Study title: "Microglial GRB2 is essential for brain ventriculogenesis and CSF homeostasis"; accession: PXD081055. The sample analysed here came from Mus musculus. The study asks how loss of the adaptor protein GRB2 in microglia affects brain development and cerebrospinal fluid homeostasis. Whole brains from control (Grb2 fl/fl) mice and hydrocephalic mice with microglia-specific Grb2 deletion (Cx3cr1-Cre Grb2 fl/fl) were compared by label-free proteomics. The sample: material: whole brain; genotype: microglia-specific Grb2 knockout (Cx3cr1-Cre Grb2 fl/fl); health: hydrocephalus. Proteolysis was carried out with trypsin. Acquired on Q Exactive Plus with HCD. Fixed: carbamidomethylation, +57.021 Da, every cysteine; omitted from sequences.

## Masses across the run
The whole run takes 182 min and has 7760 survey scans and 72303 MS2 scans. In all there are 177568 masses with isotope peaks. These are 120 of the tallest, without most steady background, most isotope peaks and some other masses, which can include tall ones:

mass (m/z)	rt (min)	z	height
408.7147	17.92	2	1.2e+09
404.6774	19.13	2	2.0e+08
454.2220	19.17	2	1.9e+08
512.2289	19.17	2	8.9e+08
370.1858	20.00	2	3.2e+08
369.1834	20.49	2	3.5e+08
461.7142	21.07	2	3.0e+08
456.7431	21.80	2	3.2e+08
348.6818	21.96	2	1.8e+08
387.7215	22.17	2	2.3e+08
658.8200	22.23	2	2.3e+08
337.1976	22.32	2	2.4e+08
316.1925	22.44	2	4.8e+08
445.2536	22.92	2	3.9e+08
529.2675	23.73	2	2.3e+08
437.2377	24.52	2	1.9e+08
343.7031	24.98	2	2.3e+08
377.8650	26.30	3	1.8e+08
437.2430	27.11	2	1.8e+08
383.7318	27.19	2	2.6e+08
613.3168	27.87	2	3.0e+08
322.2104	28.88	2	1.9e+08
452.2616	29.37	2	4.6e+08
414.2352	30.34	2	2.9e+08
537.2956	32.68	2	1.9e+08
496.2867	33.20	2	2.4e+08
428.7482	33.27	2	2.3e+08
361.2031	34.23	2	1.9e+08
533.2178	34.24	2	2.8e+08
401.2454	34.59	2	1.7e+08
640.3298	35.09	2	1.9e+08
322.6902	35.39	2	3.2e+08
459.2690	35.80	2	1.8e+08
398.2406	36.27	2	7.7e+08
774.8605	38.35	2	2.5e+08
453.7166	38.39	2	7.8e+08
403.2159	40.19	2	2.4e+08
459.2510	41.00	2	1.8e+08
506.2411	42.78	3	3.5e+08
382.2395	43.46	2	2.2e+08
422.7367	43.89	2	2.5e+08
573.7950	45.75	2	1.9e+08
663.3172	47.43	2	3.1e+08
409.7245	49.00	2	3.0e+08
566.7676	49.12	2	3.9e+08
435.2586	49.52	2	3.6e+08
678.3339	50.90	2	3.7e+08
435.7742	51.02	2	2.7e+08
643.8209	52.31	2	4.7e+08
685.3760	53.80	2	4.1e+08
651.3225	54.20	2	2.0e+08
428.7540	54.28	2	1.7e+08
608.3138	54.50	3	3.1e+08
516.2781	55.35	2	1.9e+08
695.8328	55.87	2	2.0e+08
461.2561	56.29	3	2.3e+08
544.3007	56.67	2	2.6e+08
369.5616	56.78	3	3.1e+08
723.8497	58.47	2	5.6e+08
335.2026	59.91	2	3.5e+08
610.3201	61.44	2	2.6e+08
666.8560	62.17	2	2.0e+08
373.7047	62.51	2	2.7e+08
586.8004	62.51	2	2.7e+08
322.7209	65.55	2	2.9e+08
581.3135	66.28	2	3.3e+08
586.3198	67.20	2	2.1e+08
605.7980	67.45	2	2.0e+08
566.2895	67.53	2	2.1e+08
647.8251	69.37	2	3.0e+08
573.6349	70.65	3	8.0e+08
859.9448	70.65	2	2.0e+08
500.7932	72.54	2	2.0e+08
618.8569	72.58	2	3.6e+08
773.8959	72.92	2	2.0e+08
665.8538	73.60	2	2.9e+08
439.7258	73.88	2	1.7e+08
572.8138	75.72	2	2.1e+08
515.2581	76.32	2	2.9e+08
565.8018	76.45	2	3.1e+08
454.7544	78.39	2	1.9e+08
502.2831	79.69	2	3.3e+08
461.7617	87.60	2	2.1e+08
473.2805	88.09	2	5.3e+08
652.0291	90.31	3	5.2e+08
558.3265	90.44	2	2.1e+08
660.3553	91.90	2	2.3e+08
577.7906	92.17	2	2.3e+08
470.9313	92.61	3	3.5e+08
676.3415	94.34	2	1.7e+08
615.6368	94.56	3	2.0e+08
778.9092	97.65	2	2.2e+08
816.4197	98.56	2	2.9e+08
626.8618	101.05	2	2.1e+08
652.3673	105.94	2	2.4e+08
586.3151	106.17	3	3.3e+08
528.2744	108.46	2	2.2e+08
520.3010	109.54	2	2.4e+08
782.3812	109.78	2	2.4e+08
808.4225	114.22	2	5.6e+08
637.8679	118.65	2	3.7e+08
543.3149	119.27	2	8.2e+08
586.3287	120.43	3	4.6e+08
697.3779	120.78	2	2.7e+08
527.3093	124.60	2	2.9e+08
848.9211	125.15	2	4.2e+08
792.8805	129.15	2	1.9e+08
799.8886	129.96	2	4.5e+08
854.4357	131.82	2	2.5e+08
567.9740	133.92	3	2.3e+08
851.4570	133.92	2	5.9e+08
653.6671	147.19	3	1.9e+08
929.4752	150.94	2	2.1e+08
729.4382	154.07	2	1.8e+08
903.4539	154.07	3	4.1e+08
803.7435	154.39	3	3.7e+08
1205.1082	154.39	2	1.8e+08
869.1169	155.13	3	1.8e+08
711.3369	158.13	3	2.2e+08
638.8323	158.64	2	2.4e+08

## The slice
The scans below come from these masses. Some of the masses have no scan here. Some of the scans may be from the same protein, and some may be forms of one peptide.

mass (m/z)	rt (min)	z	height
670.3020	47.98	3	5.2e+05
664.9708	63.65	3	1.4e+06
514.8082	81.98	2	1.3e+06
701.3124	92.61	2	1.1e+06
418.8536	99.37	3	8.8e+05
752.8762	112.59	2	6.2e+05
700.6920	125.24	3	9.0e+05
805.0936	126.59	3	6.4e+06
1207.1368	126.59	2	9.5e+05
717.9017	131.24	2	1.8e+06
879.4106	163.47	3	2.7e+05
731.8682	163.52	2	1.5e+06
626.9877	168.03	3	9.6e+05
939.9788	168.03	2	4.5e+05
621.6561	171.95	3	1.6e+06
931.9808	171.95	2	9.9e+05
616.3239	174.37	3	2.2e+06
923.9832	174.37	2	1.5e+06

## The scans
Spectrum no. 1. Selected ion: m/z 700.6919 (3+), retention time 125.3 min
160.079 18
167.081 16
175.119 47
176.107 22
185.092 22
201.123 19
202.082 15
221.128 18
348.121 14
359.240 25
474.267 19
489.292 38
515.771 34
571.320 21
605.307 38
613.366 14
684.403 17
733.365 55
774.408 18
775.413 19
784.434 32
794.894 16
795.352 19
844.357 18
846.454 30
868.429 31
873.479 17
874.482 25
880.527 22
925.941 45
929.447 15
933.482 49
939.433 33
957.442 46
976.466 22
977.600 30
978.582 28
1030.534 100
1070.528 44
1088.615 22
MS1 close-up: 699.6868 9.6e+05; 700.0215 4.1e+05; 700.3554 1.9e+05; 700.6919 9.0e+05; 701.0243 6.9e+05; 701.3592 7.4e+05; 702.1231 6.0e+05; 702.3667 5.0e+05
Peak labels:
1030.53 → y9
733.37 → y6
933.48 → y8
175.12 → y1
957.44 → b9
1070.53 → b10
605.31 → y5
515.77 → y9 2+
939.43 → b9-H2O
846.45 → y7
359.24 → y3
185.09 → internal-SP
201.12 → internal-SL
474.27 → y4
844.36 → b8
167.08 → internal-SP-H2O
929.45 → a9
202.08 → b2
Candidate peptides:
1) SNSPAHYSLLPSLQMDALR | very high, 99%

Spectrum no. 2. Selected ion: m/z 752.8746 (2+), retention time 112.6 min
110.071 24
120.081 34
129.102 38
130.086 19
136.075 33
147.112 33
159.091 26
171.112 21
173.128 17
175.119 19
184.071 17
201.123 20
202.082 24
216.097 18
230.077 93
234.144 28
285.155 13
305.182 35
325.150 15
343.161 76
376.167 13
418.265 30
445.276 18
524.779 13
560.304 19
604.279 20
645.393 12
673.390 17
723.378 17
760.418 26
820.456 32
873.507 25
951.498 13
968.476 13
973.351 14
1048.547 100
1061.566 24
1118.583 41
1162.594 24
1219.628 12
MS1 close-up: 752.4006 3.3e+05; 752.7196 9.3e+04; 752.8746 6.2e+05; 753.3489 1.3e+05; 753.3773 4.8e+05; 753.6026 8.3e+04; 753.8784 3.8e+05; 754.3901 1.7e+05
Peak labels:
1048.55 → y9
230.08 → b2
343.16 → b3
129.10 → y1-H2O
120.08 → immonium F
147.11 → y1
820.46 → y7
1162.59 → y10
202.08 → a2
201.12 → y2-NH3
604.28 → internal-PMFLD
130.09 → y1-NH3
560.30 → y5
445.28 → y4
673.39 → y6
325.15 → b3-H2O
524.78 → y9 2+
376.17 → internal-PMF
951.50 → y8
Candidate peptides:
1) NDLNPMFLDQVAK | very high, 99%
Likely interfering peptide: IGNTGGMLDNILASK (2+, m/z 752.40): b2 171.11, y2 234.14, b3 285.16, y3 305.18, y4 418.27, y6 645.39, y7 760.42, y8 873.51, y10 1061.57, y11 1118.58, y12 1219.63

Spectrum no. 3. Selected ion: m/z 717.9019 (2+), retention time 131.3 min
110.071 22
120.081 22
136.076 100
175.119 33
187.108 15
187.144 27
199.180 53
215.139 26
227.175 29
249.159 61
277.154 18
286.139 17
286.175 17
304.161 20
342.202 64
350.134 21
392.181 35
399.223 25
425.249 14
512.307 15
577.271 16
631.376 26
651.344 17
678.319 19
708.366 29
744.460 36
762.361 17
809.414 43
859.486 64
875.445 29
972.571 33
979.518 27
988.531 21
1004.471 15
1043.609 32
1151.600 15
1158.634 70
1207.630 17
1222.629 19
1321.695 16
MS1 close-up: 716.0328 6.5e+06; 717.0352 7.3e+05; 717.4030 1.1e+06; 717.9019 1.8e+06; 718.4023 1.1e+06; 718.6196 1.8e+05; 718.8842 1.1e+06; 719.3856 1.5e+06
Peak labels:
136.08 → immonium Y
1158.63 → y10
342.20 → internal-LDI
859.49 → y7
249.16 → a2
199.18 → internal-LI-CO
744.46 → y6
392.18 → b3
972.57 → y8
175.12 → y1
1043.61 → y9
227.18 → internal-LI
187.14 → internal-IT-CO
631.38 → y5
215.14 → internal-IT
350.13 → internal-YDA
304.16 → y2
277.15 → b2
1321.70 → y11
Candidate peptides:
1) IYDALDITLIER | high, 90%

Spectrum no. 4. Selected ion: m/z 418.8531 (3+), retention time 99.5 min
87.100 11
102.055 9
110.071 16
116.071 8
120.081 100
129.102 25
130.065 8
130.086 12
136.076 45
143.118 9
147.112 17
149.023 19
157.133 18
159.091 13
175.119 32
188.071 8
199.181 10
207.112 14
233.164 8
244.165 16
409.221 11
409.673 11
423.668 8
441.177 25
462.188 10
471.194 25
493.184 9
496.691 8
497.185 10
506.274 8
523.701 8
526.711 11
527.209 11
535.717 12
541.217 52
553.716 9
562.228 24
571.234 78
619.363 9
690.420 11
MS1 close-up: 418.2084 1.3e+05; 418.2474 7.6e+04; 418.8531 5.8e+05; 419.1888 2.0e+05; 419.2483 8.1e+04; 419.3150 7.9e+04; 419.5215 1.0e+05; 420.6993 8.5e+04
Peak labels:
120.08 → immonium F
571.23 → y9 2+
136.08 → immonium Y
175.12 → y1
471.19 → y7 2+
562.23 → y9-H2O 2+
157.13 → a2
535.72 → y8 2+
527.21 → y8-H2O 2+ isotope
409.22 → y3
526.71 → y8-H2O 2+
462.19 → y7-H2O 2+
102.06 → immonium E
Candidate peptides:
1) IAEFAFEYAR + a calcium ion in place of two protons (+37.947 Da) (site open) | high, 90%

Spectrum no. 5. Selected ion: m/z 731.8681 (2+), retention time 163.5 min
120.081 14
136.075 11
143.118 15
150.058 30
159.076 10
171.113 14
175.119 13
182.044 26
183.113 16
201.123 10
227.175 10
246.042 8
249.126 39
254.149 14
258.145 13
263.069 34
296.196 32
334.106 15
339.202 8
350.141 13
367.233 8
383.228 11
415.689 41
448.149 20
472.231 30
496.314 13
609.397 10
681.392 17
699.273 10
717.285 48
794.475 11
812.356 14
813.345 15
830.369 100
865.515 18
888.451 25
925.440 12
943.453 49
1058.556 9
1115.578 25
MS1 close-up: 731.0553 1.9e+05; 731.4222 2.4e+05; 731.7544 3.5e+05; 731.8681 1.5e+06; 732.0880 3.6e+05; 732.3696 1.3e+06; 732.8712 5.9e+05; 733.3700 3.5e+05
Peak labels:
830.37 → b8
943.45 → b9
717.29 → b7
249.13 → y2
263.07 → b2
150.06 → y1
448.15 → b4
183.11 → internal-LS-H2O
334.11 → b3
813.35 → b8-NH3
143.12 → internal-AV-CO
171.11 → internal-AV
812.36 → b8-H2O
258.15 → internal-SAV
496.31 → internal-PTALL
925.44 → b9-H2O
383.23 → internal-PTAL
699.27 → b7-H2O
159.08 → internal-SA
227.18 → internal-LL
201.12 → internal-LS
609.40 → internal-PTALLL
Candidate peptides:
1) DM(ox)ANPTALLLSAVM | very high, 99%

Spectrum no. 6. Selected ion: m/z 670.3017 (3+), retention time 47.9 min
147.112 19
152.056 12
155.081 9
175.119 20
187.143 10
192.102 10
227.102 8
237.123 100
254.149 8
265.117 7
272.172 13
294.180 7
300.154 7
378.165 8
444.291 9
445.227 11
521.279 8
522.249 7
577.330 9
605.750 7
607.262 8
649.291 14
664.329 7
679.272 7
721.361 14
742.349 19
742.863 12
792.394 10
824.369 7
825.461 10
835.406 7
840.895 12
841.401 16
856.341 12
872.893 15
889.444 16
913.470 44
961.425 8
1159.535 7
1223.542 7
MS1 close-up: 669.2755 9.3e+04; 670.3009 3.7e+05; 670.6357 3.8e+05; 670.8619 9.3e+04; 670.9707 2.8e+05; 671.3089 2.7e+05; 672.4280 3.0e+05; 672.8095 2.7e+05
Peak labels:
237.12 → a2
147.11 → y1
889.44 → y8
841.40 → y16-CH4SO 2+ isotope
872.89 → y16 2+
649.29 → b6
840.90 → y16-CH4SO 2+
445.23 → y8 2+
792.39 → y7
254.15 → internal-PGV
522.25 → internal-PGVMH
265.12 → b2
1223.54 → y11
664.33 → y6
1159.54 → y11-CH4SO
824.37 → y15 2+
Candidate peptides:
1) TYPGVMHSSCPQEM(ox)AAVK | high, 90%

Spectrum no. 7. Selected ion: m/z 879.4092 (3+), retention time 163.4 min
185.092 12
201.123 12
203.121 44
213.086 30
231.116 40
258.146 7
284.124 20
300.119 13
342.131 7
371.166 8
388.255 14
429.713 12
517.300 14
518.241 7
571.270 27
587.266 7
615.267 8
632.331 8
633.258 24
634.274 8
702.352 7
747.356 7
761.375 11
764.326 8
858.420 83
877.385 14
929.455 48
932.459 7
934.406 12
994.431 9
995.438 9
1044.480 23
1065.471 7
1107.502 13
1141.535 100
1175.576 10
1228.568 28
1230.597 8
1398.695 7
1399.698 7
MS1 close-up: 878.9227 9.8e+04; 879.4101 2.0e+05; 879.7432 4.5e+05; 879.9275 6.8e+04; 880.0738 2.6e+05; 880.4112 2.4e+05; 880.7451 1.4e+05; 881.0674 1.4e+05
Peak labels:
1141.54 → y11
858.42 → y8
929.46 → y9
203.12 → a2
231.12 → b2
213.09 → internal-PD
1228.57 → y12
571.27 → y11 2+
1044.48 → y10
284.12 → internal-PDA
517.30 → y5
388.26 → y4
1107.50 → b9
300.12 → internal-SPD
201.12 → internal-LS
429.71 → y8 2+
185.09 → internal-PS
761.38 → y7
995.44 → b8 isotope
994.43 → b8
632.33 → y6
342.13 → internal-PED
1399.70 → y14 isotope
518.24 → internal-PSWF
258.15 → internal-GLS
1398.70 → y14
Candidate peptides:
1) MVMPSWFDLMGLSPDAPEDEAGIK | very high, 99%

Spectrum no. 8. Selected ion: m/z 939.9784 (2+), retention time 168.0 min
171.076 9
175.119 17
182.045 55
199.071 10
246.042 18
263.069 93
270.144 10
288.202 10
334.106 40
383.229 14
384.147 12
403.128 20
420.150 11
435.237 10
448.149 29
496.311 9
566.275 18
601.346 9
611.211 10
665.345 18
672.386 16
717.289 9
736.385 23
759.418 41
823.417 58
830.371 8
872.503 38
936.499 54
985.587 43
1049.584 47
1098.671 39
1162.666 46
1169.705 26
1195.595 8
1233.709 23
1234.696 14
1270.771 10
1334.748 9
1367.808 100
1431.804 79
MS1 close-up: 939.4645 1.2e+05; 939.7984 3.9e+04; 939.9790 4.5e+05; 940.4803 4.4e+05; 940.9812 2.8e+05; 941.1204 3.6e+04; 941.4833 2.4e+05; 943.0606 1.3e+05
Against scan 5, this peptide measures about 416.22 Da heavier. Shared peaks include scan 5's b2, b3, b4, b7 and b8. Moved by the same mass: that scan's y1 to 566.28 (y4 here), y2 to 665.35 (y5 here).
Peak labels:
1367.81 → y13-CH4SO
263.07 → b2
1431.80 → y13
823.42 → y7
936.50 → y8
1049.58 → y9
1162.67 → y10
985.59 → y9-CH4SO
759.42 → y7-CH4SO
334.11 → b3
1098.67 → y10-CH4SO
872.50 → y8-CH4SO
448.15 → b4
1169.71 → y11-CH4SO
736.39 → y6
1233.71 → y11
665.35 → y5
566.28 → y4
175.12 → y1
672.39 → y6-CH4SO
383.23 → internal-PTAL
288.20 → y2
199.07 → b2-CH4SO
435.24 → y3
270.14 → internal-PTA
496.31 → internal-PTALL
1334.75 → y12
601.35 → y5-CH4SO
717.29 → b7
830.37 → b8
Candidate peptides:
1) DM(ox)ANPTALLLSAVMM(ox)LR | high, 90%
2) DM(ox)ANPTALLLSAVM(ox)MLR | very low, 10%
The doubt is over which residue is modified.

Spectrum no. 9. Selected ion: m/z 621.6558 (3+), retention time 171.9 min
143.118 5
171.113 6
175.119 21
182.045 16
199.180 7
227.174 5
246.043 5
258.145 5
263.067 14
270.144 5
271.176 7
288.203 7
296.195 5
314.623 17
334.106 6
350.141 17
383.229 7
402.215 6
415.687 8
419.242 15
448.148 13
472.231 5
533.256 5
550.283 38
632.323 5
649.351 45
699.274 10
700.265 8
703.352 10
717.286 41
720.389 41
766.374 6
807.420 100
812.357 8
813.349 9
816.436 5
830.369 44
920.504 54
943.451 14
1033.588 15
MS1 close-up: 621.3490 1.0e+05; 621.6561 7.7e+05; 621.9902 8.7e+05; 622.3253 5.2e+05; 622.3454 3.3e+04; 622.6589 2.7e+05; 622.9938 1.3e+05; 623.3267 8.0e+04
Compared with scan 8, this peptide measures about 16.00 Da lighter. Shared peaks include scan 8's b2, b3, b4, b7, b8, y1 and y2. Shifted by that mass: scan 8's y3 to 419.24, y4 to 550.28, y5 to 649.35, y6 to 720.39, y7 to 807.42.
Peak labels:
807.42 → y7
920.50 → y8
649.35 → y5
830.37 → b8
720.39 → y6
717.29 → b7
550.28 → y4
175.12 → y1
1033.59 → y9
419.24 → y3
263.07 → b2
943.45 → b9
448.15 → b4
699.27 → b7-H2O
813.35 → b8-NH3
700.27 → b7-NH3
812.36 → b8-H2O
199.18 → internal-LL-CO
288.20 → y2
383.23 → internal-PTAL
271.18 → y2-NH3
766.37 → b8-CH4SO
171.11 → internal-AV
402.22 → y3-NH3
334.11 → b3
258.15 → internal-SAV
270.14 → internal-PTA
632.32 → y5-NH3
143.12 → internal-AV-CO
227.17 → internal-LL
533.26 → y4-NH3
Candidate peptides:
1) DM(ox)ANPTALLLSAVMMLR | very high, 99%

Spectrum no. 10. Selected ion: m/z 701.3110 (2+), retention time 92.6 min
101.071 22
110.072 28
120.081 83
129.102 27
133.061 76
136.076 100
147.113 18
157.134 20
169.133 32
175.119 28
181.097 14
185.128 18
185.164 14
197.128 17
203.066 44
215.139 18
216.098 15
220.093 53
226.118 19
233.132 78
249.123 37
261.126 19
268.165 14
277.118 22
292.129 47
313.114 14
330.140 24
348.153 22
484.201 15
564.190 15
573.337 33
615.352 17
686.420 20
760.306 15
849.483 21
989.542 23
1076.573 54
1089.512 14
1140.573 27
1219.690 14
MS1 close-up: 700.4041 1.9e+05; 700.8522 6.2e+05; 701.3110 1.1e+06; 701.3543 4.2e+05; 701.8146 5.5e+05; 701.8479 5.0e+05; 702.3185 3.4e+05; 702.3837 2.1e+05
Peak labels:
136.08 → immonium Y
120.08 → immonium F
133.06 → y1
220.09 → y2
292.13 → internal-YQ
203.07 → y2-NH3
249.12 → a2
330.14 → y3-H2O
101.07 → immonium Q
277.12 → b2
348.15 → y3
215.14 → internal-LT
197.13 → internal-LT-H2O
216.10 → internal-QS
564.19 → b5
Candidate peptides:
1) FEDGDLTLYQSN | high, 90%

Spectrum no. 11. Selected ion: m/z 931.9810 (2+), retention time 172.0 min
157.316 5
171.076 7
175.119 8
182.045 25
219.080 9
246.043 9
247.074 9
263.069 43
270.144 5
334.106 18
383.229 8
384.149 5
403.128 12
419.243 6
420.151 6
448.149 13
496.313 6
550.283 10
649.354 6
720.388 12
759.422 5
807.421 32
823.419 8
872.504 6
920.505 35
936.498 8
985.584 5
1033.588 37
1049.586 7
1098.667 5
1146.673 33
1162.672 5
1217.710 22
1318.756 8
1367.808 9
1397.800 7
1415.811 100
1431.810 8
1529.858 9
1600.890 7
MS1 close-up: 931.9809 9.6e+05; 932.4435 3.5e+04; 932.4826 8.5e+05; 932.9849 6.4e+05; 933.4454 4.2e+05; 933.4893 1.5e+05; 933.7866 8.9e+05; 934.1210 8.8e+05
The same neutral mass as scan 9, at another charge and at about the same time. Recurring here: scan 9's y1, y3, y4, y5, y6, y7, y8 and y9.
Peak labels:
1415.81 → y13
263.07 → b2
1033.59 → y9
920.51 → y8
1146.67 → y10
807.42 → y7
1217.71 → y11
334.11 → b3
448.15 → b4
720.39 → y6
550.28 → y4
219.08 → internal-M(ox)A
1529.86 → y14
175.12 → y1
1318.76 → y12
383.23 → internal-PTAL
1600.89 → y15
1397.80 → y13-H2O
420.15 → a4
419.24 → y3
649.35 → y5
496.31 → internal-PTALL
270.14 → internal-PTA
384.15 → b4-CH4SO
Candidate peptides:
1) DM(ox)ANPTALLLSAVMMLR | very high, 99%

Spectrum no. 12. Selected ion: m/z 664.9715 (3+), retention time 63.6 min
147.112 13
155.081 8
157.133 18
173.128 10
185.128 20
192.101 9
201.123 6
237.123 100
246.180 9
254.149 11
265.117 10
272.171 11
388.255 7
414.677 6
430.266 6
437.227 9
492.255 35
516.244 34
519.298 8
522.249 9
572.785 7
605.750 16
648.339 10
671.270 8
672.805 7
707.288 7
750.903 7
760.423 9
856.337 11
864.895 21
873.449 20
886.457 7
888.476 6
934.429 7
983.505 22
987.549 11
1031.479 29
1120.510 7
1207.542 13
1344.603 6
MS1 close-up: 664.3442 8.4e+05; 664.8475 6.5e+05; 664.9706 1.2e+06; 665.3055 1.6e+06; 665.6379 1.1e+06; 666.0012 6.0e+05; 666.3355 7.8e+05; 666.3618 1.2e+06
Compared with scan 6, the neutral mass is about 15.99 Da lighter. Recurring here: scan 6's b2 and y1. Shifted by that mass, divided by the ion's charge: scan 6's y6 to 648.34, y8 to 873.45, y8 2+ to 437.23, y11 to 1207.54, y16 2+ to 864.90.
Peak labels:
237.12 → a2
864.90 → y16 2+
873.45 → y8
1207.54 → y11
147.11 → y1
254.15 → internal-PGV
265.12 → b2
648.34 → y6
437.23 → y8 2+
522.25 → internal-PGVMH
246.18 → y2
519.30 → y5
155.08 → internal-PG
1120.51 → y10
388.26 → y4
672.81 → y12 2+
1344.60 → y12
Candidate peptides:
1) TYPGVMHSSCPQEMAAVK | very high, 99%

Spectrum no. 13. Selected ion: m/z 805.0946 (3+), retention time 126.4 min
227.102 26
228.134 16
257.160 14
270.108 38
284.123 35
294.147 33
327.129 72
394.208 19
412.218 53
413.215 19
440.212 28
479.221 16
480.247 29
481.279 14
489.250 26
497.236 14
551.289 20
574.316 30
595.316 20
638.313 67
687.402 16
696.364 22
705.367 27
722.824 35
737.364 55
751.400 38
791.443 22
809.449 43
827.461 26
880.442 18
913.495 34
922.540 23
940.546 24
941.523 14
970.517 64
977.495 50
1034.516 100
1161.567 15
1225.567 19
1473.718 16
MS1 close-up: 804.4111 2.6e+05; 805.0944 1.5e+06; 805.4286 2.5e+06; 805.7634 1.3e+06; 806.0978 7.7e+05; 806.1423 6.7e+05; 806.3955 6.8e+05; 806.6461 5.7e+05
Peak labels:
1034.52 → y10
327.13 → internal-PGDG
638.31 → y6
970.52 → y10-CH4SO
737.36 → y15 2+
977.50 → y9
809.45 → b9-H2O
270.11 → internal-PGD
751.40 → y7
284.12 → internal-GPE
913.50 → y9-CH4SO
294.15 → y2
574.32 → y6-CH4SO
480.25 → y4
440.21 → internal-PGDGI
705.37 → y15-CH4SO 2+
489.25 → y9 2+
227.10 → internal-PE
827.46 → b9
940.55 → b10
922.54 → b10-H2O
696.36 → b8-H2O
551.29 → y5
595.32 → b7-H2O
413.22 → b5
880.44 → y8
687.40 → y7-CH4SO
228.13 → internal-VQ
1473.72 → y15
497.24 → b6-NH3
Candidate peptides:
1) AGGVQTVTLIPGDGIGPEISASVM(ox)K | very high, 99%

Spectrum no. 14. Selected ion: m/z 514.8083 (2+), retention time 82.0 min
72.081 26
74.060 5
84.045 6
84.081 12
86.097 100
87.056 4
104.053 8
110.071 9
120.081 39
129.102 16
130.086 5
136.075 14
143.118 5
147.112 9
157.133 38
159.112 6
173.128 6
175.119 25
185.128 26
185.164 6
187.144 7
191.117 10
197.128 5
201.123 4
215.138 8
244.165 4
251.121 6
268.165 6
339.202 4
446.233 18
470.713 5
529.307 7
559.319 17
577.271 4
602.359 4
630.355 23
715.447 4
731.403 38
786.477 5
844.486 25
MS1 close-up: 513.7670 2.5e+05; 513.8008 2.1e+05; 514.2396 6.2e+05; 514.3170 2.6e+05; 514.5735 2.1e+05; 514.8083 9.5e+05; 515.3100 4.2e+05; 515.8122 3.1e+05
Peak labels:
86.10 → immonium L/I
731.40 → y7
157.13 → a2
72.08 → immonium V
185.13 → b2
844.49 → y8
175.12 → y1
630.36 → y6
446.23 → y4
559.32 → y5
215.14 → internal-IT
187.14 → internal-IT-CO
74.06 → immonium T
197.13 → internal-IT-H2O
Candidate peptides:
1) AIITALGVDR | very high, 99%

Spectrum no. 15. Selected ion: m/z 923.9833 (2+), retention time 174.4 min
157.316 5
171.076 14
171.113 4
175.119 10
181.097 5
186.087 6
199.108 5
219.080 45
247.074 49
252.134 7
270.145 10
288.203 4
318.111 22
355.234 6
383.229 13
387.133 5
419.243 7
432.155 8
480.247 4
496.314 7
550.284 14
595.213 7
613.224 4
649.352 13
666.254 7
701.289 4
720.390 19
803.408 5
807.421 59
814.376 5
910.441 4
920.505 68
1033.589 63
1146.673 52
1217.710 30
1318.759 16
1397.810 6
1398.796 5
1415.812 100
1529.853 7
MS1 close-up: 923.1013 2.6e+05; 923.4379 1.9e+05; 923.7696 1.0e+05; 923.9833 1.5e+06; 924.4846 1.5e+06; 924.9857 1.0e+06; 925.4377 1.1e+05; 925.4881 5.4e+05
Compared with scan 9, this peptide measures about 15.99 Da lighter. Recurring here: that scan's y2, y3, y4, y5, y6, y7, y8 and y9. Shifted by that mass: that scan's b2 to 247.07, b3 to 318.11, b4 to 432.16, b7 to 701.29, b8 to 814.38.
Peak labels:
1415.81 → y13
920.51 → y8
1033.59 → y9
807.42 → y7
1146.67 → y10
247.07 → b2
219.08 → a2
1217.71 → y11
318.11 → b3
720.39 → y6
1318.76 → y12
550.28 → y4
383.23 → internal-PTAL
649.35 → y5
270.15 → internal-PTA
175.12 → y1
432.16 → b4
1529.85 → y14
252.13 → internal-PTA-H2O
496.31 → internal-PTALL
419.24 → y3
1397.81 → y13-H2O
186.09 → internal-AN
199.11 → internal-PT
814.38 → b8
181.10 → internal-PT-H2O
1398.80 → y13-NH3
701.29 → b7
171.11 → internal-AV
613.22 → b6-NH3
288.20 → y2
910.44 → b9-NH3
Candidate peptides:
1) DMANPTALLLSAVMMLR | very high, 99%

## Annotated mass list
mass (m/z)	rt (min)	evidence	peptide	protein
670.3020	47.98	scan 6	TYPGVMHSSCPQEM(ox)AAVK	Lypla2
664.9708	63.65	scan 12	TYPGVMHSSCPQEMAAVK	Lypla2
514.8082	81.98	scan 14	AIITALGVDR	Gcn1
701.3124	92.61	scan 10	FEDGDLTLYQSN	Gstp1 (or a close relative)
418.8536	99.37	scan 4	IAEFAFEYAR plus a calcium ion in place of two protons (+37.947 Da), site not determined	Idh3a
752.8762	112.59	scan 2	NDLNPMFLDQVAK	Plaa
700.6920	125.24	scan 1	SNSPAHYSLLPSLQMDALR	Cnksr2
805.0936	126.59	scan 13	AGGVQTVTLIPGDGIGPEISASVM(ox)K	Idh3a
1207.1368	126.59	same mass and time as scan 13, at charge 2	AGGVQTVTLIPGDGIGPEISASVM(ox)K	Idh3a
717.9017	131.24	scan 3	IYDALDITLIER	Rars1
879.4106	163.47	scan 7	MVMPSWFDLMGLSPDAPEDEAGIK	Lypla2
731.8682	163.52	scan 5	DM(ox)ANPTALLLSAVM	Idh3a
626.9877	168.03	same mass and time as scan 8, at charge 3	DM(ox)ANPTALLLSAVMM(ox)LR (site uncertain)	Idh3a
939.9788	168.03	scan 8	DM(ox)ANPTALLLSAVMM(ox)LR (site uncertain)	Idh3a
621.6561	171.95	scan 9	DM(ox)ANPTALLLSAVMMLR	Idh3a
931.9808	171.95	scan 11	DM(ox)ANPTALLLSAVMMLR	Idh3a
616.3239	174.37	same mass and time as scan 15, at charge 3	DMANPTALLLSAVMMLR	Idh3a
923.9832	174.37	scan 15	DMANPTALLLSAVMMLR	Idh3a

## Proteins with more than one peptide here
- Scans 4, 5, 8, 9, 11, 13 and 15: 4 peptides of Isocitrate dehydrogenase [NAD] subunit alpha, mitochondrial (Idh3a, Q9D6R2). These scans cover residues 28-52, 179-188 and 300-316 of its 366 residues.
- Scans 6, 7 and 12: 2 peptides of Acyl-protein thioesterase 2 (Lypla2, Q9WTL7). These scans cover residues 70-93 and 204-221 of its 231 residues.